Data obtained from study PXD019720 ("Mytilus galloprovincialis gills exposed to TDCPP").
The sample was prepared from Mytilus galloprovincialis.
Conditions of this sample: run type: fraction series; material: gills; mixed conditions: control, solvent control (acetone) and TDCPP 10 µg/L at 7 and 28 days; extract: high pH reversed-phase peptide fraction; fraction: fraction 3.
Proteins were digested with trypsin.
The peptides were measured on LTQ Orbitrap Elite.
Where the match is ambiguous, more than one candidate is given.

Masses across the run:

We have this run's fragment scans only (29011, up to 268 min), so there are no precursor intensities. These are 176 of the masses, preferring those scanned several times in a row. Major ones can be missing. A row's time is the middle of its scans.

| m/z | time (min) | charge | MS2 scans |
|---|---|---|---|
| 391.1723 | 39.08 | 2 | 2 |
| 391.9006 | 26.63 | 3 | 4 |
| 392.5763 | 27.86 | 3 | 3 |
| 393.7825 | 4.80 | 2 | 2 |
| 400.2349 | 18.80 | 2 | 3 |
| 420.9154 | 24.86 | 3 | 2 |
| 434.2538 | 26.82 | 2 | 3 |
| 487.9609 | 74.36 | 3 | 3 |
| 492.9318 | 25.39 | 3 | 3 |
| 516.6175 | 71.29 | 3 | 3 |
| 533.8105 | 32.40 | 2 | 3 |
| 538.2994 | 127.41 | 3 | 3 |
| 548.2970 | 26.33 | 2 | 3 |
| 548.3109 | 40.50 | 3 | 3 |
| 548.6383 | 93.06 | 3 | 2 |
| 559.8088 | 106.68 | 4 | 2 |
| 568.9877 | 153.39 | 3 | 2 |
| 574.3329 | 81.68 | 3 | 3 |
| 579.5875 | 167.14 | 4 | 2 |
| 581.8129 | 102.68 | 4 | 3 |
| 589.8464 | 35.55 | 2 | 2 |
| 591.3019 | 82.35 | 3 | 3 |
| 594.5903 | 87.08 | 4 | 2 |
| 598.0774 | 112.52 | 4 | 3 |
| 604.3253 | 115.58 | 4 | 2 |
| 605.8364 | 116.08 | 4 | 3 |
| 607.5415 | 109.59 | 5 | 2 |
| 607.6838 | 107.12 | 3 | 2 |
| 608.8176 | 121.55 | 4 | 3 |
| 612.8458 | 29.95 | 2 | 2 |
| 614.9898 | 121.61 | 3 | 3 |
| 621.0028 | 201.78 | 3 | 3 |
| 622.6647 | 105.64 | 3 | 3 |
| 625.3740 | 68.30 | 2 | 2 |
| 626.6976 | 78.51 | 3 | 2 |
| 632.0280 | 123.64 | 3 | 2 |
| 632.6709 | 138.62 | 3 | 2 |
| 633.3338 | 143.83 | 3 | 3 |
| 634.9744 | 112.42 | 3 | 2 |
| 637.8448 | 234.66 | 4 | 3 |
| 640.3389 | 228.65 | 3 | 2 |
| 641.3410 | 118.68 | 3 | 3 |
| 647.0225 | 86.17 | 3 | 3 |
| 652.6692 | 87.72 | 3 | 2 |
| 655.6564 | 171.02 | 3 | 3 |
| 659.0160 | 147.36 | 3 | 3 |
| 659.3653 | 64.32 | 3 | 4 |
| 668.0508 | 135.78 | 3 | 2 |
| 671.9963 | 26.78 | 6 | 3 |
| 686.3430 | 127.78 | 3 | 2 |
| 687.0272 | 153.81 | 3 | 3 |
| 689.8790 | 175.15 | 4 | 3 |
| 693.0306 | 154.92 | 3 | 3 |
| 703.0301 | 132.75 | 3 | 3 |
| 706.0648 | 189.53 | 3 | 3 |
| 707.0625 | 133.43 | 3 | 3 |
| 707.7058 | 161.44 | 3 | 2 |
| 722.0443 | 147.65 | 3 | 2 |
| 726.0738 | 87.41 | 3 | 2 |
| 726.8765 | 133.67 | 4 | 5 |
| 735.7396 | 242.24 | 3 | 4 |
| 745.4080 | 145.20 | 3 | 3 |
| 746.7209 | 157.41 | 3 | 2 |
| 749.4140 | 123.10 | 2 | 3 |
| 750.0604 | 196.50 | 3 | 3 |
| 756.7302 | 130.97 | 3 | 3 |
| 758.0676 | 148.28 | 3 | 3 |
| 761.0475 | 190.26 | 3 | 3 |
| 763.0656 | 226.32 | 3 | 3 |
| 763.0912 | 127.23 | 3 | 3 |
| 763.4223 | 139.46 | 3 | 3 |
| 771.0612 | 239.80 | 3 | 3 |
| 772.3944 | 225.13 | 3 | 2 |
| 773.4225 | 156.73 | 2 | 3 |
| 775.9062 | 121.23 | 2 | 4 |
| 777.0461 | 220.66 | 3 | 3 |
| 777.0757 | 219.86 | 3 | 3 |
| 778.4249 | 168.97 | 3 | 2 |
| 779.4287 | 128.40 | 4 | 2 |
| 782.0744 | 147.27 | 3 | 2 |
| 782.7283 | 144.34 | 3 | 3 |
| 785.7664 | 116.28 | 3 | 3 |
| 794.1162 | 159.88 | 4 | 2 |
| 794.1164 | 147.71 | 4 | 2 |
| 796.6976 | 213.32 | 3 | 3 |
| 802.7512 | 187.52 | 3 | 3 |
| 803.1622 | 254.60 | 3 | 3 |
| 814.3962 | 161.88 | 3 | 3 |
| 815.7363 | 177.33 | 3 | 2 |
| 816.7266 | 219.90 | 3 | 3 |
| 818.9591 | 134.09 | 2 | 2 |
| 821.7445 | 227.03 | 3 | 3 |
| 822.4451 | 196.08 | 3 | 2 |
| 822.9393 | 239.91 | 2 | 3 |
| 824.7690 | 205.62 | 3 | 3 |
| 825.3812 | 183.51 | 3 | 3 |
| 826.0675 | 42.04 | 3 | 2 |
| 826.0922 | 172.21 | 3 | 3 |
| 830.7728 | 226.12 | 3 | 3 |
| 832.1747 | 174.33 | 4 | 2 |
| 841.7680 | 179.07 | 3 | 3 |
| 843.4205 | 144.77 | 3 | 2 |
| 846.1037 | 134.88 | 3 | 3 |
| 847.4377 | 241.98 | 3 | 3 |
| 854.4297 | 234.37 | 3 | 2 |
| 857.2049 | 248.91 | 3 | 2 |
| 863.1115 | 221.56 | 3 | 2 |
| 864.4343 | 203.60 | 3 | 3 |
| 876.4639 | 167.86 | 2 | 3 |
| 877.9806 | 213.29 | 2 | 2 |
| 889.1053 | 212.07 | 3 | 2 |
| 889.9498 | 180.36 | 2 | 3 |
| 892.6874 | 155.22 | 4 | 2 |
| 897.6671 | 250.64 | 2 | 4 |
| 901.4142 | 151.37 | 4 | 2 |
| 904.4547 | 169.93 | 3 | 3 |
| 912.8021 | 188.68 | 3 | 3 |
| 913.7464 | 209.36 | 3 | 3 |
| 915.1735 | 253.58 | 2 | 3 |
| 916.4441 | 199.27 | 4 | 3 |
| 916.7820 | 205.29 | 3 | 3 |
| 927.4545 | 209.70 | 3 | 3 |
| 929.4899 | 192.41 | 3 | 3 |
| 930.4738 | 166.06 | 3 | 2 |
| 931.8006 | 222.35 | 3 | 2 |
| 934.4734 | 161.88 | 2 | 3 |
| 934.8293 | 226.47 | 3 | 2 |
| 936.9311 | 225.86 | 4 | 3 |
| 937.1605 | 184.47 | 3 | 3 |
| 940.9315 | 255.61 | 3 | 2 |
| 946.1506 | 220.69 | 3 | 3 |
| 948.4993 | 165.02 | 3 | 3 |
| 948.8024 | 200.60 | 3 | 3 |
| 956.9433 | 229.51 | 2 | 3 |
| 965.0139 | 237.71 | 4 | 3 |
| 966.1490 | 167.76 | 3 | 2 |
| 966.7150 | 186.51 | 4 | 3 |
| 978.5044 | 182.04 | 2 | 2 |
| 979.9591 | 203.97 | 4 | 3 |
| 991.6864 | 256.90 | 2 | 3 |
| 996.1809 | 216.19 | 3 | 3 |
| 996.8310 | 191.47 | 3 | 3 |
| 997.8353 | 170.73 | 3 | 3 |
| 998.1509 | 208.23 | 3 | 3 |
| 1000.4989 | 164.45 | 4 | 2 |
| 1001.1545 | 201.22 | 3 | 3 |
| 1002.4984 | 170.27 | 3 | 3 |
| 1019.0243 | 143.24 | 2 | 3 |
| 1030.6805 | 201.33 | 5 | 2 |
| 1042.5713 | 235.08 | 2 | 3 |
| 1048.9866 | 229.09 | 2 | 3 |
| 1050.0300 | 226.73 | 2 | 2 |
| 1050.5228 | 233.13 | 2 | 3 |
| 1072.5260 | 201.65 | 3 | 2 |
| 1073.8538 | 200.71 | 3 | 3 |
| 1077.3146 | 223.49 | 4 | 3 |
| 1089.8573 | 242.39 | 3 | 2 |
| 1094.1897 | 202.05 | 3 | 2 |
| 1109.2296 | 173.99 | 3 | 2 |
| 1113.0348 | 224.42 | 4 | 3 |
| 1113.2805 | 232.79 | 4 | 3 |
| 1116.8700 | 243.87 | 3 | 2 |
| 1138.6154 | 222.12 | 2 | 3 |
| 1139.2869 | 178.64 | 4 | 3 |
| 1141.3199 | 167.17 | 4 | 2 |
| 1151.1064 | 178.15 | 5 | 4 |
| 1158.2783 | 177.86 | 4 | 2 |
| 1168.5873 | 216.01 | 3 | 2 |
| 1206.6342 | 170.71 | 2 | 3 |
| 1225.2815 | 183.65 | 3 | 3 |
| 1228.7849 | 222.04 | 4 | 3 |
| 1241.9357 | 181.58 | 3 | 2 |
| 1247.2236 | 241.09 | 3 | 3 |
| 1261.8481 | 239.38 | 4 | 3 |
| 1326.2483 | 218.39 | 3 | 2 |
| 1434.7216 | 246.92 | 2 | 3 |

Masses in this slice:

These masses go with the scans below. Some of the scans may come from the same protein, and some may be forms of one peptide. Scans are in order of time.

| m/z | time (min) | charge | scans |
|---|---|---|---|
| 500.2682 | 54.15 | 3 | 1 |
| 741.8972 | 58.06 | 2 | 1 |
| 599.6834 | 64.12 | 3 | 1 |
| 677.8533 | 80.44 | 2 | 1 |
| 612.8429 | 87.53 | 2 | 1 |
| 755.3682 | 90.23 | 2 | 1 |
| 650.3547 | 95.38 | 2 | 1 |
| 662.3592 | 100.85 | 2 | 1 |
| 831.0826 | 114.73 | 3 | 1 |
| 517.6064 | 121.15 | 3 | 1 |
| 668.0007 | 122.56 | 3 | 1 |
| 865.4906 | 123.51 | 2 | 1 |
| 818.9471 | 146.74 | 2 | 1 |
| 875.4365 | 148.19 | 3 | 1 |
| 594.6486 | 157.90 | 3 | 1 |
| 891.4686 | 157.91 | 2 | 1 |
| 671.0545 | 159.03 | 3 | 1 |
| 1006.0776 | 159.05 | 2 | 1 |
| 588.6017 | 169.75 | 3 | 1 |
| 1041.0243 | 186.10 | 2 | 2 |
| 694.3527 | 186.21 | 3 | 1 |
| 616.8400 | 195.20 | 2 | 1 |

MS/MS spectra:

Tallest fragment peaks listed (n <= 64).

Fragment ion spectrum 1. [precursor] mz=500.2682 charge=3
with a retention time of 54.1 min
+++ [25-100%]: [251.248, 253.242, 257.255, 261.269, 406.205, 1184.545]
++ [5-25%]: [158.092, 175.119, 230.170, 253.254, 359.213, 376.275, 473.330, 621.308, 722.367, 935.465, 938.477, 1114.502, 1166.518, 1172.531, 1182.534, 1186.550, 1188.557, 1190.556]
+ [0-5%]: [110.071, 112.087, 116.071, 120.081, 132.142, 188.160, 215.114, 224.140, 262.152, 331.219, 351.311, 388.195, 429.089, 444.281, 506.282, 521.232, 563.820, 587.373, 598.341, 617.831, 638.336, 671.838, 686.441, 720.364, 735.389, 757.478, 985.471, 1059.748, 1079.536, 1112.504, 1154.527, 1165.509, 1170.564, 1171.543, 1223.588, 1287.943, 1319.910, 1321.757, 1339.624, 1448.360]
Proposed peptide: [+229.1629]-EFDK[+229.1629]DSSGR 0.90
Identified fragments:
  175.12 y1
  406.21 y4
  521.23 y5
  359.21 b1
  506.28 b2
  621.31 b3
  158.09 y1-NH3
  215.11 y2-NH3
  388.20 y4-H2O
  331.22 a1
  112.09 immonium R-NH3
  120.08 immonium F
  230.17 whole tag

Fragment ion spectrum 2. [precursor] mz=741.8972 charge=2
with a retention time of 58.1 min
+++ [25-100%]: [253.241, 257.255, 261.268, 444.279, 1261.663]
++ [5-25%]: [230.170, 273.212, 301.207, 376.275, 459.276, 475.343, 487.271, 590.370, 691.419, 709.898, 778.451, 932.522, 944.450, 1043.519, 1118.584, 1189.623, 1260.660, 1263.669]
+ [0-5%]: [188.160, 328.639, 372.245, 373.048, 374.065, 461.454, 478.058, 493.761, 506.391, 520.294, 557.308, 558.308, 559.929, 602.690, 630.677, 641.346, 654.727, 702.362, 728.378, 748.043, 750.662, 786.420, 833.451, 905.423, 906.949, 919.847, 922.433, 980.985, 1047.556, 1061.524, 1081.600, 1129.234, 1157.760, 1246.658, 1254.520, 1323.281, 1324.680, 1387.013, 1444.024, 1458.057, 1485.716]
Proposed peptide: [+229.1629]-AADAM[+15.9949]STDVK[+229.1629] 0.99
Identified fragments:
  376.28 y1
  475.34 y2
  590.37 y3
  691.42 y4
  778.45 y5
  301.21 b1
  372.25 b2
  487.27 b3
  558.31 b4
  932.52 y7-CH4SO
  1047.56 y8-CH4SO
  1118.58 y9-CH4SO
  641.35 b5-CH4SO
  728.38 b6-CH4SO
  944.45 b8-CH4SO
  1043.52 b9-CH4SO
  273.21 a1
  459.28 a3
  709.90 precursor-CH4SO++
  230.17 whole tag

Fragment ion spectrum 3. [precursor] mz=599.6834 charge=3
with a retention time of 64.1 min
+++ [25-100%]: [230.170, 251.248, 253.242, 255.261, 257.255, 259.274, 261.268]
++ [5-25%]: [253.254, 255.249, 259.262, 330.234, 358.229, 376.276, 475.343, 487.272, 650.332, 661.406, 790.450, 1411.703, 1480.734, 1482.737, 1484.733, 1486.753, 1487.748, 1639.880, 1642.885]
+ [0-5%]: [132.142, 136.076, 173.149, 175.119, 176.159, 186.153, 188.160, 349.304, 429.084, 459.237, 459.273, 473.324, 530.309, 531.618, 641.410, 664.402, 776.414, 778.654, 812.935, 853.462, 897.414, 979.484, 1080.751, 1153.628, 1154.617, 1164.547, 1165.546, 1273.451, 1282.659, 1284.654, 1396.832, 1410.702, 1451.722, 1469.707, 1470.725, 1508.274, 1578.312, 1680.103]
Proposed peptide: [+229.1629]-QEYK[+229.1629]EGEVK[+229.1629] 0.90
Identified fragments:
  376.28 y1
  475.34 y2
  661.41 y4
  790.45 y5
  358.23 b1
  487.27 b2
  650.33 b3
  330.23 a1
  459.27 a2
  136.08 immonium Y
  230.17 whole tag

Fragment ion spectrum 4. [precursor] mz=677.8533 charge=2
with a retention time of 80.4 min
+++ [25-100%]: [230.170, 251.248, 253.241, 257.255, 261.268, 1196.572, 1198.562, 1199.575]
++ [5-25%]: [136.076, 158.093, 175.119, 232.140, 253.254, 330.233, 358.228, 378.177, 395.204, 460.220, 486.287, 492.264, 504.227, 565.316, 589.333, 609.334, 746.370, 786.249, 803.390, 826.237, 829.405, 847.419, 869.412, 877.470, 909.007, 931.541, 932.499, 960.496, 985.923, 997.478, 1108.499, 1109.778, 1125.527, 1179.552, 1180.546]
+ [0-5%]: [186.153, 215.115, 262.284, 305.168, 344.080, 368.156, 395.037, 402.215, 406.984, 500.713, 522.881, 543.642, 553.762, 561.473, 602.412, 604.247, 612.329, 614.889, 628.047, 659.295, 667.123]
Proposed peptide: [+229.1629]-QQMETIYGR 0.99
Identified fragments:
  175.12 y1
  232.14 y2
  395.20 y3
  609.33 y5
  305.17 y5++
  869.41 y7
  997.48 y8
  358.23 b1
  486.29 b2
  746.37 b4
  847.42 b5
  960.50 b6
  158.09 y1-NH3
  215.12 y2-NH3
  378.18 y3-NH3
  829.41 b5-H2O
  330.23 a1
  589.33 a3
  136.08 immonium Y
  230.17 whole tag

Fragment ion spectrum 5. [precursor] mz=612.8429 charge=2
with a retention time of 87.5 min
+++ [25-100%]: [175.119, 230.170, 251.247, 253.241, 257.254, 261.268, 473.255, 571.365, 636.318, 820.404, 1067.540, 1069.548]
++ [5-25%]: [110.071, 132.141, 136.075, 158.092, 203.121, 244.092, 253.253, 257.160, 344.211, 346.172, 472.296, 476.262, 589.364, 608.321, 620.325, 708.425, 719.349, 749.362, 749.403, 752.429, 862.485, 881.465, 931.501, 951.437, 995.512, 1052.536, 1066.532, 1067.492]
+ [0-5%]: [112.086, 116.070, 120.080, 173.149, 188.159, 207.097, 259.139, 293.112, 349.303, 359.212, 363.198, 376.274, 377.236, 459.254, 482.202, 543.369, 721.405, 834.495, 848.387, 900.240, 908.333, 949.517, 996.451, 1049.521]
Proposed peptide: [+229.1629]-NEYILSTR 0.99
Identified fragments:
  175.12 y1
  363.20 y3
  589.36 y5
  752.43 y6
  881.47 y7
  344.21 b1
  473.26 b2
  636.32 b3
  749.40 b4
  862.49 b5
  949.52 b6
  158.09 y1-NH3
  259.14 y2-NH3
  346.17 y3-NH3
  459.25 y4-NH3
  931.50 b6-H2O
  608.32 a3
  721.41 a4
  834.50 a5
  112.09 immonium R-NH3
  136.08 immonium Y
  230.17 whole tag
Apparently also in the isolation window: [+229.1629]-FENEAMVR [z=2] - y4 476.26, b3 620.33, y6 719.35, b4 749.36, b5 820.40, y7 848.39, b6 951.44

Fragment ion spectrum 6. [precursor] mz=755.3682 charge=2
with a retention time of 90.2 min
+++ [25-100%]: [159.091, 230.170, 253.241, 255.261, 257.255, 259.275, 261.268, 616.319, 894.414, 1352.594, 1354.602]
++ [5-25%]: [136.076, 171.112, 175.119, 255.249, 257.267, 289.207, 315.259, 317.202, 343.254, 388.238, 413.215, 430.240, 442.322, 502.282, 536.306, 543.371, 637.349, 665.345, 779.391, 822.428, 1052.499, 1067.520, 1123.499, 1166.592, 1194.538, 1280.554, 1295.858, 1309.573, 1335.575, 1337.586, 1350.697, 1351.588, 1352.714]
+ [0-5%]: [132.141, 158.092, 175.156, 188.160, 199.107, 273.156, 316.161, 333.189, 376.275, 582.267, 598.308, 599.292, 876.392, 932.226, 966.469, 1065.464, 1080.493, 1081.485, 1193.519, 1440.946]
Proposed peptide: [+229.1629]-SAGGYNDWPTGR 0.99
Identified fragments:
  175.12 y1
  333.19 y3
  430.24 y4
  616.32 y5
  1065.46 y9
  317.20 b1
  388.24 b2
  502.28 b4
  665.35 b5
  779.39 b6
  894.41 b7
  1080.49 b8
  158.09 y1-NH3
  316.16 y3-NH3
  413.22 y4-NH3
  598.31 y5-H2O
  599.29 y5-NH3
  289.21 a1
  637.35 a5
  1052.50 a8
  136.08 immonium Y
  159.09 immonium W
  230.17 whole tag

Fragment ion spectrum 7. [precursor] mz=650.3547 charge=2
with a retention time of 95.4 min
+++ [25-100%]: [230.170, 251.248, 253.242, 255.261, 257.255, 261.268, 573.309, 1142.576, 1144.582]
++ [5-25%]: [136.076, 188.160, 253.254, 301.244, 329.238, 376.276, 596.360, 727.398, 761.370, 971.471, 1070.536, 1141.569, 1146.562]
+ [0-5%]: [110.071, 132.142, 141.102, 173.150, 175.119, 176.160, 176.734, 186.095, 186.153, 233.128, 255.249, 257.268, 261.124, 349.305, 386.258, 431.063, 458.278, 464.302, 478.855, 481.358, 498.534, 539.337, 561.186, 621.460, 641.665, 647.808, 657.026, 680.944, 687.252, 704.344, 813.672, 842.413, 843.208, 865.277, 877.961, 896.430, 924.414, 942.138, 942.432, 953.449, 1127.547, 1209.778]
Proposed peptide: [+229.1629]-VEDMGYK[+229.1629] 0.99
Identified fragments:
  376.28 y1
  539.34 y2
  596.36 y3
  727.40 y4
  842.41 y5
  971.47 y6
  329.24 b1
  458.28 b2
  573.31 b3
  704.34 b4
  761.37 b5
  953.45 y6-H2O
  301.24 a1
  136.08 immonium Y
  230.17 whole tag

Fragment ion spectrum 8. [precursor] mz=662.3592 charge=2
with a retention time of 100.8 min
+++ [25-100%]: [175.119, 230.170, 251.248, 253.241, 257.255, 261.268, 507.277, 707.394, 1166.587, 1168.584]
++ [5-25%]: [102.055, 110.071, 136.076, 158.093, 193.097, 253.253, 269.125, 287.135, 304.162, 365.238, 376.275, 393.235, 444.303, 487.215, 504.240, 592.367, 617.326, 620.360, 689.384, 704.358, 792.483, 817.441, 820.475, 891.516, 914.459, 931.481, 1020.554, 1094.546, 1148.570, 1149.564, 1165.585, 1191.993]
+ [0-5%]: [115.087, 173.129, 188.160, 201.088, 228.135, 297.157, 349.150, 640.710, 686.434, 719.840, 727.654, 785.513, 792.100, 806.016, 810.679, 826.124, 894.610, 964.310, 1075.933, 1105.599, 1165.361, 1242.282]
Proposed peptide: [+229.1629]-YNISLAEER 0.99
Identified fragments:
  175.12 y1
  304.16 y2
  504.24 y4
  617.33 y5
  704.36 y6
  817.44 y7
  931.48 y8
  393.24 b1
  507.28 b2
  620.36 b3
  707.39 b4
  820.48 b5
  891.52 b6
  1020.55 b7
  158.09 y1-NH3
  287.14 y2-NH3
  487.22 y4-NH3
  914.46 y8-NH3
  689.38 b4-H2O
  365.24 a1
  592.37 a3
  792.48 a5
  102.06 immonium E
  136.08 immonium Y
  230.17 whole tag

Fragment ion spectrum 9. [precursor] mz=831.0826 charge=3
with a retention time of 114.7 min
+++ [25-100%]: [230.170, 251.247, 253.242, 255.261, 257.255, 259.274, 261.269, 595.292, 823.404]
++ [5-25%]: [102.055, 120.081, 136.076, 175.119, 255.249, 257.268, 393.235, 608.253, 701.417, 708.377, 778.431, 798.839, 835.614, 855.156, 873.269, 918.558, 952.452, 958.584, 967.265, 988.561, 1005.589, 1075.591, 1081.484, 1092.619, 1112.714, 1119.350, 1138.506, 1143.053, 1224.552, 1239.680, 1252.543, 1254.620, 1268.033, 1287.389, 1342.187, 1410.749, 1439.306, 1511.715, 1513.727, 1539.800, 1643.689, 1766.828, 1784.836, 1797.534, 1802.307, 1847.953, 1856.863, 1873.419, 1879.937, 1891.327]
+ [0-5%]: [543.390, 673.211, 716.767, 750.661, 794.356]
Proposed peptide: [+229.1629]-YSDIDEEGNFSSSIK[+229.1629]GER 0.99
Identified fragments:
  175.12 y1
  918.56 y6
  1005.59 y7
  1092.62 y8
  1239.68 y9
  1410.75 y11
  1539.80 y12
  393.24 b1
  595.29 b3
  708.38 b4
  823.40 b5
  952.45 b6
  1081.48 b7
  1138.51 b8
  1252.54 b9
  701.42 y4-NH3
  988.56 y7-NH3
  1075.59 y8-NH3
  1766.83 y14-NH3
  1879.94 y15-NH3
  1643.69 b13-NH3
  1224.55 a9
  102.06 immonium E
  120.08 immonium F
  136.08 immonium Y
  230.17 whole tag

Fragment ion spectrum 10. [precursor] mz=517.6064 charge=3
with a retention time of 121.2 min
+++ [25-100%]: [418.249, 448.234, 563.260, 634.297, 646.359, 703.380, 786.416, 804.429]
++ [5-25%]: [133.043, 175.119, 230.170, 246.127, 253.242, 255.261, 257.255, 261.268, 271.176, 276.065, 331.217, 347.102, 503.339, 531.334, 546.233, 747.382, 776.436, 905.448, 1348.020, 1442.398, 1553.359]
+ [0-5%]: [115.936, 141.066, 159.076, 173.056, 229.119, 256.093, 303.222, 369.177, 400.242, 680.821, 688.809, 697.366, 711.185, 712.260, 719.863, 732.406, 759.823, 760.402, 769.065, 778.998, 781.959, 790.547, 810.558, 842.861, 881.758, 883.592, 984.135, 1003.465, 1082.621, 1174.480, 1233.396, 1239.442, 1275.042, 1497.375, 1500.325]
Proposed peptide: [+229.1629]-TSLN[+0.9840]GTLADC[+57.0215]IR 0.99
Identified fragments:
  175.12 y1
  448.23 y3
  563.26 y4
  634.30 y5
  747.38 y6
  905.45 y8
  331.22 b1
  418.25 b2
  531.33 b3
  646.36 b4
  703.38 b5
  804.43 b6
  271.18 y2-NH3
  546.23 y4-NH3
  400.24 b2-H2O
  786.42 b6-H2O
  303.22 a1
  503.34 a3
  776.44 a6
  141.07 int. GT-H2O
  159.08 int. GT
  173.06 int. N[+0.9840]G
  229.12 int. LN[+0.9840]
  276.07 int. DC[+57.0215]
  347.10 int. ADC[+57.0215]
  133.04 immonium C(cam)
  230.17 whole tag

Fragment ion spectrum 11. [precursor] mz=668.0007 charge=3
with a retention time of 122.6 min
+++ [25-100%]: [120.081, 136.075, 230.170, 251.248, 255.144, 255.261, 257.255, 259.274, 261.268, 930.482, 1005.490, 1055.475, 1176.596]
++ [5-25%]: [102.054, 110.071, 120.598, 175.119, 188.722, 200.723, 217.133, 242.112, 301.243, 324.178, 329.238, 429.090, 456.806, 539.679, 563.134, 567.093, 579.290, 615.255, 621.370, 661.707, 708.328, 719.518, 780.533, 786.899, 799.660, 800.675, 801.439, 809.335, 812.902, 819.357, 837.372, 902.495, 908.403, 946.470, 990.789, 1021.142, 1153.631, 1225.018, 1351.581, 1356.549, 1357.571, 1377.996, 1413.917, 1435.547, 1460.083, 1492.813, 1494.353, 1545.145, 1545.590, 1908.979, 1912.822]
Proposed peptide: [+229.1629]-IFRN[+0.9840]GEFAEEYSGPR 0.85 / anything else 0.15
Identified fragments:
  175.12 y1
  579.29 y5
  708.33 y6
  837.37 y7
  908.40 y8
  1055.48 y9
  1356.55 y12
  255.14 y2-NH3
  819.36 y7-H2O
  801.44 b5-NH3
  930.48 b6-NH3
  242.11 int. SGP
  102.05 immonium E
  120.08 immonium F
  136.08 immonium Y
  230.17 whole tag

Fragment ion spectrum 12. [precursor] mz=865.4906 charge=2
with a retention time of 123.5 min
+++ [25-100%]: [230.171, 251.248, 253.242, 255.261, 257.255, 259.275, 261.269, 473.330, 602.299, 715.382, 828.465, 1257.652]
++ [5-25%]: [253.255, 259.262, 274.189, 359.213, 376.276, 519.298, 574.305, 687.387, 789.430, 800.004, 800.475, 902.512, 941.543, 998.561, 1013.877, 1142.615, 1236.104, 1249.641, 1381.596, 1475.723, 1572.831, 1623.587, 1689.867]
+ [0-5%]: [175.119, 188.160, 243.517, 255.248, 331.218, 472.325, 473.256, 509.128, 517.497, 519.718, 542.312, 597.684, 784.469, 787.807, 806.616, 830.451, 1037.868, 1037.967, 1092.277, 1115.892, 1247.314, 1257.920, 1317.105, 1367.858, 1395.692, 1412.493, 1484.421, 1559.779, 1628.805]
Proposed peptide: [+229.1629]-EGGELLLGGSDPK[+229.1629] 0.99
Identified fragments:
  376.28 y1
  473.33 y2
  789.43 y6
  902.51 y7
  359.21 b1
  473.26 b3
  602.30 b4
  715.38 b5
  828.47 b6
  941.54 b7
  998.56 b8
  1142.62 b10
  1257.65 b11
  331.22 a1
  574.31 a4
  687.39 a5
  800.48 a6
  230.17 whole tag

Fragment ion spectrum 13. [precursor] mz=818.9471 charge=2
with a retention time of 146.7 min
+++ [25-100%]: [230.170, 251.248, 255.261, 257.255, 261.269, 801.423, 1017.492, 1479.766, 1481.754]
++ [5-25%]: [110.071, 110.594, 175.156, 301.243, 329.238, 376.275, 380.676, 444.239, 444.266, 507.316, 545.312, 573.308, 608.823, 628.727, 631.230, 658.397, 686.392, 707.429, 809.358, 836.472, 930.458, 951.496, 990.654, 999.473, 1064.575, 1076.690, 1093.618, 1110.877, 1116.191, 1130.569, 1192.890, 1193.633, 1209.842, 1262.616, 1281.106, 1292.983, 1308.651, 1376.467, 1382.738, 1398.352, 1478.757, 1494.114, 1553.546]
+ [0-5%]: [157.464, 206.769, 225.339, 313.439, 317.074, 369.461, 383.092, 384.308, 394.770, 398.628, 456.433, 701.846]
Proposed peptide: [+229.1629]-VDELDESLMK[+229.1629] 0.99
Identified fragments:
  376.28 y1
  507.32 y2
  707.43 y4
  836.47 y5
  951.50 y6
  1064.58 y7
  1193.63 y8
  1308.65 y9
  329.24 b1
  444.27 b2
  573.31 b3
  686.39 b4
  801.42 b5
  930.46 b6
  1017.49 b7
  1130.57 b8
  999.47 b7-H2O
  301.24 a1
  545.31 a3
  658.40 a4
  230.17 whole tag

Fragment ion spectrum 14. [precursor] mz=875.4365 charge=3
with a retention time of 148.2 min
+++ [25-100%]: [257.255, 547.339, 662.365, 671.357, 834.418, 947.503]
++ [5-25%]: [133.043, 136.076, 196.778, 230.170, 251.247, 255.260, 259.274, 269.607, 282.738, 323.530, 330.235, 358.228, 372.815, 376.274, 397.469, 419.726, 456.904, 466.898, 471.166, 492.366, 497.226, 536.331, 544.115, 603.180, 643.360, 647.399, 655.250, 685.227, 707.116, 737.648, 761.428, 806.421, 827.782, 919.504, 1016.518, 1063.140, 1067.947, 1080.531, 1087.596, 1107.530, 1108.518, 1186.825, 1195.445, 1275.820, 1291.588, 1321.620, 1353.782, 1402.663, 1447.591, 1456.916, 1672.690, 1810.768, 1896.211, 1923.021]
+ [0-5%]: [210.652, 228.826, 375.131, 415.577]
Proposed peptide: [+229.1629]-QPSEYIC[+57.0215]VDENLDAVDGNK[+229.1629] 0.99
Identified fragments:
  376.27 y1
  547.34 y3
  662.37 y4
  761.43 y5
  358.23 b1
  671.36 b4
  834.42 b5
  947.50 b6
  1107.53 b7
  1321.62 b9
  330.24 a1
  643.36 a4
  806.42 a5
  919.50 a6
  375.13 int. C[+57.0215]VD
  133.04 immonium C(cam)
  136.08 immonium Y
  230.17 whole tag

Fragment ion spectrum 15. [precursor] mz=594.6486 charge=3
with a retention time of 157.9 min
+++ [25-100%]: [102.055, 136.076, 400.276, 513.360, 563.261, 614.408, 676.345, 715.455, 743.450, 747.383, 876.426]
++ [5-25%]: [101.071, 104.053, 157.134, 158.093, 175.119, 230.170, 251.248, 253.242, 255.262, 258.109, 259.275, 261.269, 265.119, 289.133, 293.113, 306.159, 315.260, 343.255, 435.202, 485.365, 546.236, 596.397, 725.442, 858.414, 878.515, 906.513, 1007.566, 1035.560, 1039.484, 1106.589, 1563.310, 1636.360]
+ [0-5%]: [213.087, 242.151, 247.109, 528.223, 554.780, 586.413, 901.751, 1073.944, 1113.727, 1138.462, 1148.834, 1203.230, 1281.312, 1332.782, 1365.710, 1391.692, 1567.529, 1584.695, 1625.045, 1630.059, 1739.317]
Proposed peptide: [+229.1629]-LGLTEYEAIQEMR 0.99
Identified fragments:
  175.12 y1
  306.16 y2
  435.20 y3
  563.26 y4
  676.35 y5
  747.38 y6
  876.43 y7
  1039.48 y8
  343.26 b1
  400.28 b2
  513.36 b3
  614.41 b4
  743.45 b5
  906.51 b6
  1035.56 b7
  1106.59 b8
  158.09 y1-NH3
  289.13 y2-NH3
  546.24 y4-NH3
  858.41 y7-H2O
  596.40 b4-H2O
  725.44 b5-H2O
  315.26 a1
  485.37 a3
  586.41 a4
  715.46 a5
  878.52 a6
  1007.57 a7
  242.15 int. IQ
  258.11 int. QE
  265.12 int. EY-CO
  293.11 int. EY
  101.07 immonium Q
  102.06 immonium E
  104.05 immonium M
  136.08 immonium Y
  230.17 whole tag

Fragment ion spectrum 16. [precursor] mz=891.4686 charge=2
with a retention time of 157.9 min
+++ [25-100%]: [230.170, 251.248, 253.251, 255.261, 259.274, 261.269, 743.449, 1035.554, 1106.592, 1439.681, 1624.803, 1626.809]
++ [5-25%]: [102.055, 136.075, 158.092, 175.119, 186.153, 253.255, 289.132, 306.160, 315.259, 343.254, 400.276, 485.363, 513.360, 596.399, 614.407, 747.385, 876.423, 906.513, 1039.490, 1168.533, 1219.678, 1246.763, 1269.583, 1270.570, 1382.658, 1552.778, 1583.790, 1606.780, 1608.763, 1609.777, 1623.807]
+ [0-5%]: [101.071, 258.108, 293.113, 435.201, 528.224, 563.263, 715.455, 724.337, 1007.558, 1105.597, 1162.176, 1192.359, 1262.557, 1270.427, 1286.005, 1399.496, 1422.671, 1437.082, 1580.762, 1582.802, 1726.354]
Same neutral mass as scan 15, in a different charge state and at about the same time. Shared peaks include scan 15's b8, y1, y2, y3, y4, y6, y7 and y8.
Proposed peptide: [+229.1629]-LGLTEYEAIQEMR 0.99
Identified fragments:
  175.12 y1
  306.16 y2
  435.20 y3
  563.26 y4
  747.39 y6
  876.42 y7
  1039.49 y8
  1168.53 y9
  1269.58 y10
  1382.66 y11
  1439.68 y12
  343.25 b1
  400.28 b2
  513.36 b3
  614.41 b4
  743.45 b5
  906.51 b6
  1035.55 b7
  1106.59 b8
  1219.68 b9
  158.09 y1-NH3
  289.13 y2-NH3
  596.40 b4-H2O
  315.26 a1
  485.36 a3
  715.46 a5
  1007.56 a7
  258.11 int. QE
  293.11 int. EY
  101.07 immonium Q
  102.06 immonium E
  136.08 immonium Y
  230.17 whole tag

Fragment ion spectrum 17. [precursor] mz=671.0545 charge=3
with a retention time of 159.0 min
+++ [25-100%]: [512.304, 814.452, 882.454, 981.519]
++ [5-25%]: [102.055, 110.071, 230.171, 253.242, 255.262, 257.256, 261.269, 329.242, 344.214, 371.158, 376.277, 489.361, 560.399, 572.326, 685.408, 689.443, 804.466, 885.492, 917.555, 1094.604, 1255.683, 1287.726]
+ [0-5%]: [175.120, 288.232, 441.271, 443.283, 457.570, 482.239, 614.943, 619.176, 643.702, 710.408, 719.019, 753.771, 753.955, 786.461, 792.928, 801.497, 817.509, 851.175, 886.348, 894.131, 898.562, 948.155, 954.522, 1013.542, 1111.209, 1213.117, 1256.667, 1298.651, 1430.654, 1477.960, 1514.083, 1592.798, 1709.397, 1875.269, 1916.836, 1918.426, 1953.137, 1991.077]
Proposed peptide: [+229.1629]-NPAPTGDVLLDEALK[+229.1629] 0.99
Identified fragments:
  376.28 y1
  489.36 y2
  560.40 y3
  689.44 y4
  804.47 y5
  917.56 y6
  344.21 b1
  441.27 b2
  512.30 b3
  710.41 b5
  882.45 b7
  981.52 b8
  1094.60 b9
  786.46 y5-H2O
  371.16 int. PTGD
  102.06 immonium E
  230.17 whole tag

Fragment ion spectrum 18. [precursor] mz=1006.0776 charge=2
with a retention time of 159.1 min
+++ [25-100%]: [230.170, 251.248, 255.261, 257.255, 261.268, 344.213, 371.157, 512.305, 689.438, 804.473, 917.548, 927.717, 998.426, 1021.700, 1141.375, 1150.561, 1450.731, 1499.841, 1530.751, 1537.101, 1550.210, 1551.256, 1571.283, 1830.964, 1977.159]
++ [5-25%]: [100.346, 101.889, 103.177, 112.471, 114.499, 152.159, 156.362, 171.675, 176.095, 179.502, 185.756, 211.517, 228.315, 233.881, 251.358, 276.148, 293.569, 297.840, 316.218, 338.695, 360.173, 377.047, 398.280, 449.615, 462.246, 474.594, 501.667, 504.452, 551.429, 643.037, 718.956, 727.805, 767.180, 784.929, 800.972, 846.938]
The same neutral mass as scan 17, at another charge and at about the same time. Shared peaks include scan 17's b1, b3, y4, y5 and y6.
Proposed peptide: [+229.1629]-NPAPTGDVLLDEALK[+229.1629] 0.90
Identified fragments:
  689.44 y4
  804.47 y5
  917.55 y6
  1499.84 y12
  344.21 b1
  512.31 b3
  316.22 a1
  230.17 whole tag

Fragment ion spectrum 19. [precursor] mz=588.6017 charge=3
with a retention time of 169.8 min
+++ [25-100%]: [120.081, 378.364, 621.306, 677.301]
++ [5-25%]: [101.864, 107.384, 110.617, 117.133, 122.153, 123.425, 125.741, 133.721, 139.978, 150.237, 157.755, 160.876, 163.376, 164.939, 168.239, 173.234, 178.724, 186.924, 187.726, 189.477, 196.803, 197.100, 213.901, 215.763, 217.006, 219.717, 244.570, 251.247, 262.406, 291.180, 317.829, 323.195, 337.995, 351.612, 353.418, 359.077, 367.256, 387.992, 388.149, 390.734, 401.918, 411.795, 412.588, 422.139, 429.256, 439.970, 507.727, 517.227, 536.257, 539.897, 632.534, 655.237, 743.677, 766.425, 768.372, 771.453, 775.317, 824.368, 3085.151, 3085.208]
Proposed peptide: [+229.1629]-EFDFDGFGVDAC[+57.0215]R 0.90
Identified fragments:
  677.30 y6
  824.37 y7
  621.31 b3
  768.37 b4
  120.08 immonium F

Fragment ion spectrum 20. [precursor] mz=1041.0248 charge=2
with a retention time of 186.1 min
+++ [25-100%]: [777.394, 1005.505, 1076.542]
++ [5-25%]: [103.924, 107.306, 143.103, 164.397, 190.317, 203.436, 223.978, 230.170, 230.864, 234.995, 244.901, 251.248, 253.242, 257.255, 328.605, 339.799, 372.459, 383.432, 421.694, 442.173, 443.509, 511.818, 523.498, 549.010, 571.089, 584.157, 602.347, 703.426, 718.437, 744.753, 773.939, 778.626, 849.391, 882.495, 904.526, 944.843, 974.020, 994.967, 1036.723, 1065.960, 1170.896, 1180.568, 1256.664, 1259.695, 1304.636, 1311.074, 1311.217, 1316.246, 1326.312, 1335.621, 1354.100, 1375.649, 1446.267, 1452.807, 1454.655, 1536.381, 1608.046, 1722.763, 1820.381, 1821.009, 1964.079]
Proposed peptide: [+229.1629]-LDFGDIDPSGEMIVSTR 0.60 / anything else 0.40
Identified fragments:
  1076.54 y10
  1304.64 y12
  777.39 b5
  1005.51 b7
  1375.65 b11
  230.17 whole tag

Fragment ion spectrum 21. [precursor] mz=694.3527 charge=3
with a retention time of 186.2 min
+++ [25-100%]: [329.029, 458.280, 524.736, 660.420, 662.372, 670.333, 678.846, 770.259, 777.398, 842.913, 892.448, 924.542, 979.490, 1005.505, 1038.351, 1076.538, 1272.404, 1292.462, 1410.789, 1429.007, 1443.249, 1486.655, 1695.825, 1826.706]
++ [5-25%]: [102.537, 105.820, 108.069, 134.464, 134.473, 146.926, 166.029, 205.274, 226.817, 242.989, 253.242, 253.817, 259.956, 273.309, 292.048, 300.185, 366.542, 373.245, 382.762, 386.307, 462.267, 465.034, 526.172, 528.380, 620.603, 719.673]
Proposed peptide: [+229.1629]-LDFGDIDPSGEMIVSTR 0.90
Identified fragments:
  462.27 y4
  892.45 y8
  979.49 y9
  1076.54 y10
  458.28 b2
  662.37 b4
  777.40 b5
  1005.51 b7

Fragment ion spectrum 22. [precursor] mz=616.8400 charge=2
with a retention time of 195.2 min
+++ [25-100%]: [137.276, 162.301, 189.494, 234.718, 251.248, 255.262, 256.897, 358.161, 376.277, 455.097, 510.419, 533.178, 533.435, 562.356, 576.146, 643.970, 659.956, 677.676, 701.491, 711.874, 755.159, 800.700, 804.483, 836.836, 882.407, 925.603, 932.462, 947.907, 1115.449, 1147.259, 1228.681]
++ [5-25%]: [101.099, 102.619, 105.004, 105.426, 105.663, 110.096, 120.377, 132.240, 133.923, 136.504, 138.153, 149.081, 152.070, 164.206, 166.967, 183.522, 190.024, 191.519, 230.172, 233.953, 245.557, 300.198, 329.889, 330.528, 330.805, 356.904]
Proposed peptide: [+42.0106]-SDLAELWK[+229.1629] 0.90
Identified fragments:
  376.28 y1
  562.36 y2
  804.48 y4
  358.16 b3
  230.17 whole tag

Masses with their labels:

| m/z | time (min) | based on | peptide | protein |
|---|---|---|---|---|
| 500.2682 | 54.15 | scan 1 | [+229.1629]-EFDK[+229.1629]DSSGR | non-specific serine/threonine protein kinase (A0A8B6CMY8) |
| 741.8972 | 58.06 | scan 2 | [+229.1629]-AADAM[+15.9949]STDVK[+229.1629] | Protein disulfide-isomerase (A0A8B6G1S8) |
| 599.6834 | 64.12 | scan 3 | [+229.1629]-QEYK[+229.1629]EGEVK[+229.1629] | Poly [ADP-ribose] polymerase (A0A8B6H7E1) |
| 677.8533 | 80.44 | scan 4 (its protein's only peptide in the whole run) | [+229.1629]-QQMETIYGR | Death domain-containing protein (A0A8B6G482) (rests on one peptide) |
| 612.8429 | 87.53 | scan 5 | [+229.1629]-NEYILSTR | Creatine kinase (A0A8B6CKS3) |
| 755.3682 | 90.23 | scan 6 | [+229.1629]-SAGGYNDWPTGR | Creatine kinase (A0A8B6CKS3) |
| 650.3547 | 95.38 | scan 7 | [+229.1629]-VEDMGYK[+229.1629] | Acyl-coenzyme A oxidase (A0A8B6F498) |
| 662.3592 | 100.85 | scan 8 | [+229.1629]-YNISLAEER | Acyl-coenzyme A oxidase (A0A8B6F498) |
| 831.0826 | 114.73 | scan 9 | [+229.1629]-YSDIDEEGNFSSSIK[+229.1629]GER | Acyl-coenzyme A oxidase (A0A8B6F498) |
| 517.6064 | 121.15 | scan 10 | [+229.1629]-TSLN[+0.9840]GTLADC[+57.0215]IR | Creatine kinase (A0A8B6G3F1) |
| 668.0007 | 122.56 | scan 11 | [+229.1629]-IFRN[+0.9840]GEFAEEYSGPR | Protein disulfide-isomerase (A0A8B6G1S8) |
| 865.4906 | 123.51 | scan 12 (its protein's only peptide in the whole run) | [+229.1629]-EGGELLLGGSDPK[+229.1629] | Cathepsin D (A0A8B6D4C8) (rests on one peptide) |
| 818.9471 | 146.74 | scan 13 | [+229.1629]-VDELDESLMK[+229.1629] | E1 ubiquitin-activating enzyme (A0A8B6GA17) |
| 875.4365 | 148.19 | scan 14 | [+229.1629]-QPSEYIC[+57.0215]VDENLDAVDGNK[+229.1629] | a variant or close relative of Short-chain collagen C4-like (A0A8B6FC70) |
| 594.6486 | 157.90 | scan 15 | [+229.1629]-LGLTEYEAIQEMR | Creatine kinase (A0A8B6G3F1) |
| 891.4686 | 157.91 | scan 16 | [+229.1629]-LGLTEYEAIQEMR | Creatine kinase (A0A8B6G3F1) |
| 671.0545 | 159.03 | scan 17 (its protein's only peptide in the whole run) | [+229.1629]-NPAPTGDVLLDEALK[+229.1629] | Golgi phosphoprotein 3 (A0A8B6F603) (rests on one peptide) |
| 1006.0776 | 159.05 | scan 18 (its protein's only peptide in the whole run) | [+229.1629]-NPAPTGDVLLDEALK[+229.1629] | Golgi phosphoprotein 3 (A0A8B6F603) (rests on one peptide) |
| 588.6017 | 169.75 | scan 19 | [+229.1629]-EFDFDGFGVDAC[+57.0215]R | non-specific serine/threonine protein kinase (A0A8B6CMY8) |
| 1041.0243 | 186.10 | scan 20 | [+229.1629]-LDFGDIDPSGEMIVSTR (uncertain) | Creatine kinase (A0A8B6G3F1), if the peptide is right |
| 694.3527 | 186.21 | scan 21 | [+229.1629]-LDFGDIDPSGEMIVSTR | Creatine kinase (A0A8B6G3F1) |
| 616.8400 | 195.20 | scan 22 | [+42.0106]-SDLAELWK[+229.1629] | Creatine kinase (A0A8B6G3F1) |

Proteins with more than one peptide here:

- Scans 1 and 19: 2 peptides of non-specific serine/threonine protein kinase (MGAL_10B068449, A0A8B6CMY8). These scans cover residues 723-735 and 770-778 of its 799 residues.
- Scans 2 and 11: 2 peptides of Protein disulfide-isomerase (MGAL_10B041861, A0A8B6G1S8). These scans cover residues 97-111 and 166-175 of its 492 residues.
- Scans 5 and 6: 2 peptides of Creatine kinase (MGAL_10B074657, A0A8B6CKS3). These scans cover residues 110-117 and 190-201 of its 593 residues.
- Scans 7, 8 and 9: 3 peptides of Acyl-coenzyme A oxidase (MGAL_10B014494, A0A8B6F498). These scans cover residues 92-100, 268-274 and 301-318 of its 655 residues.
- Scans 10, 15, 16, 21 and 22: 4 peptides of Creatine kinase (MGAL_10B039074, A0A8B6G3F1). These scans cover residues 2-9, 41-52, 105-121 and 327-339 of its 341 residues. Scan 20 may belong here too.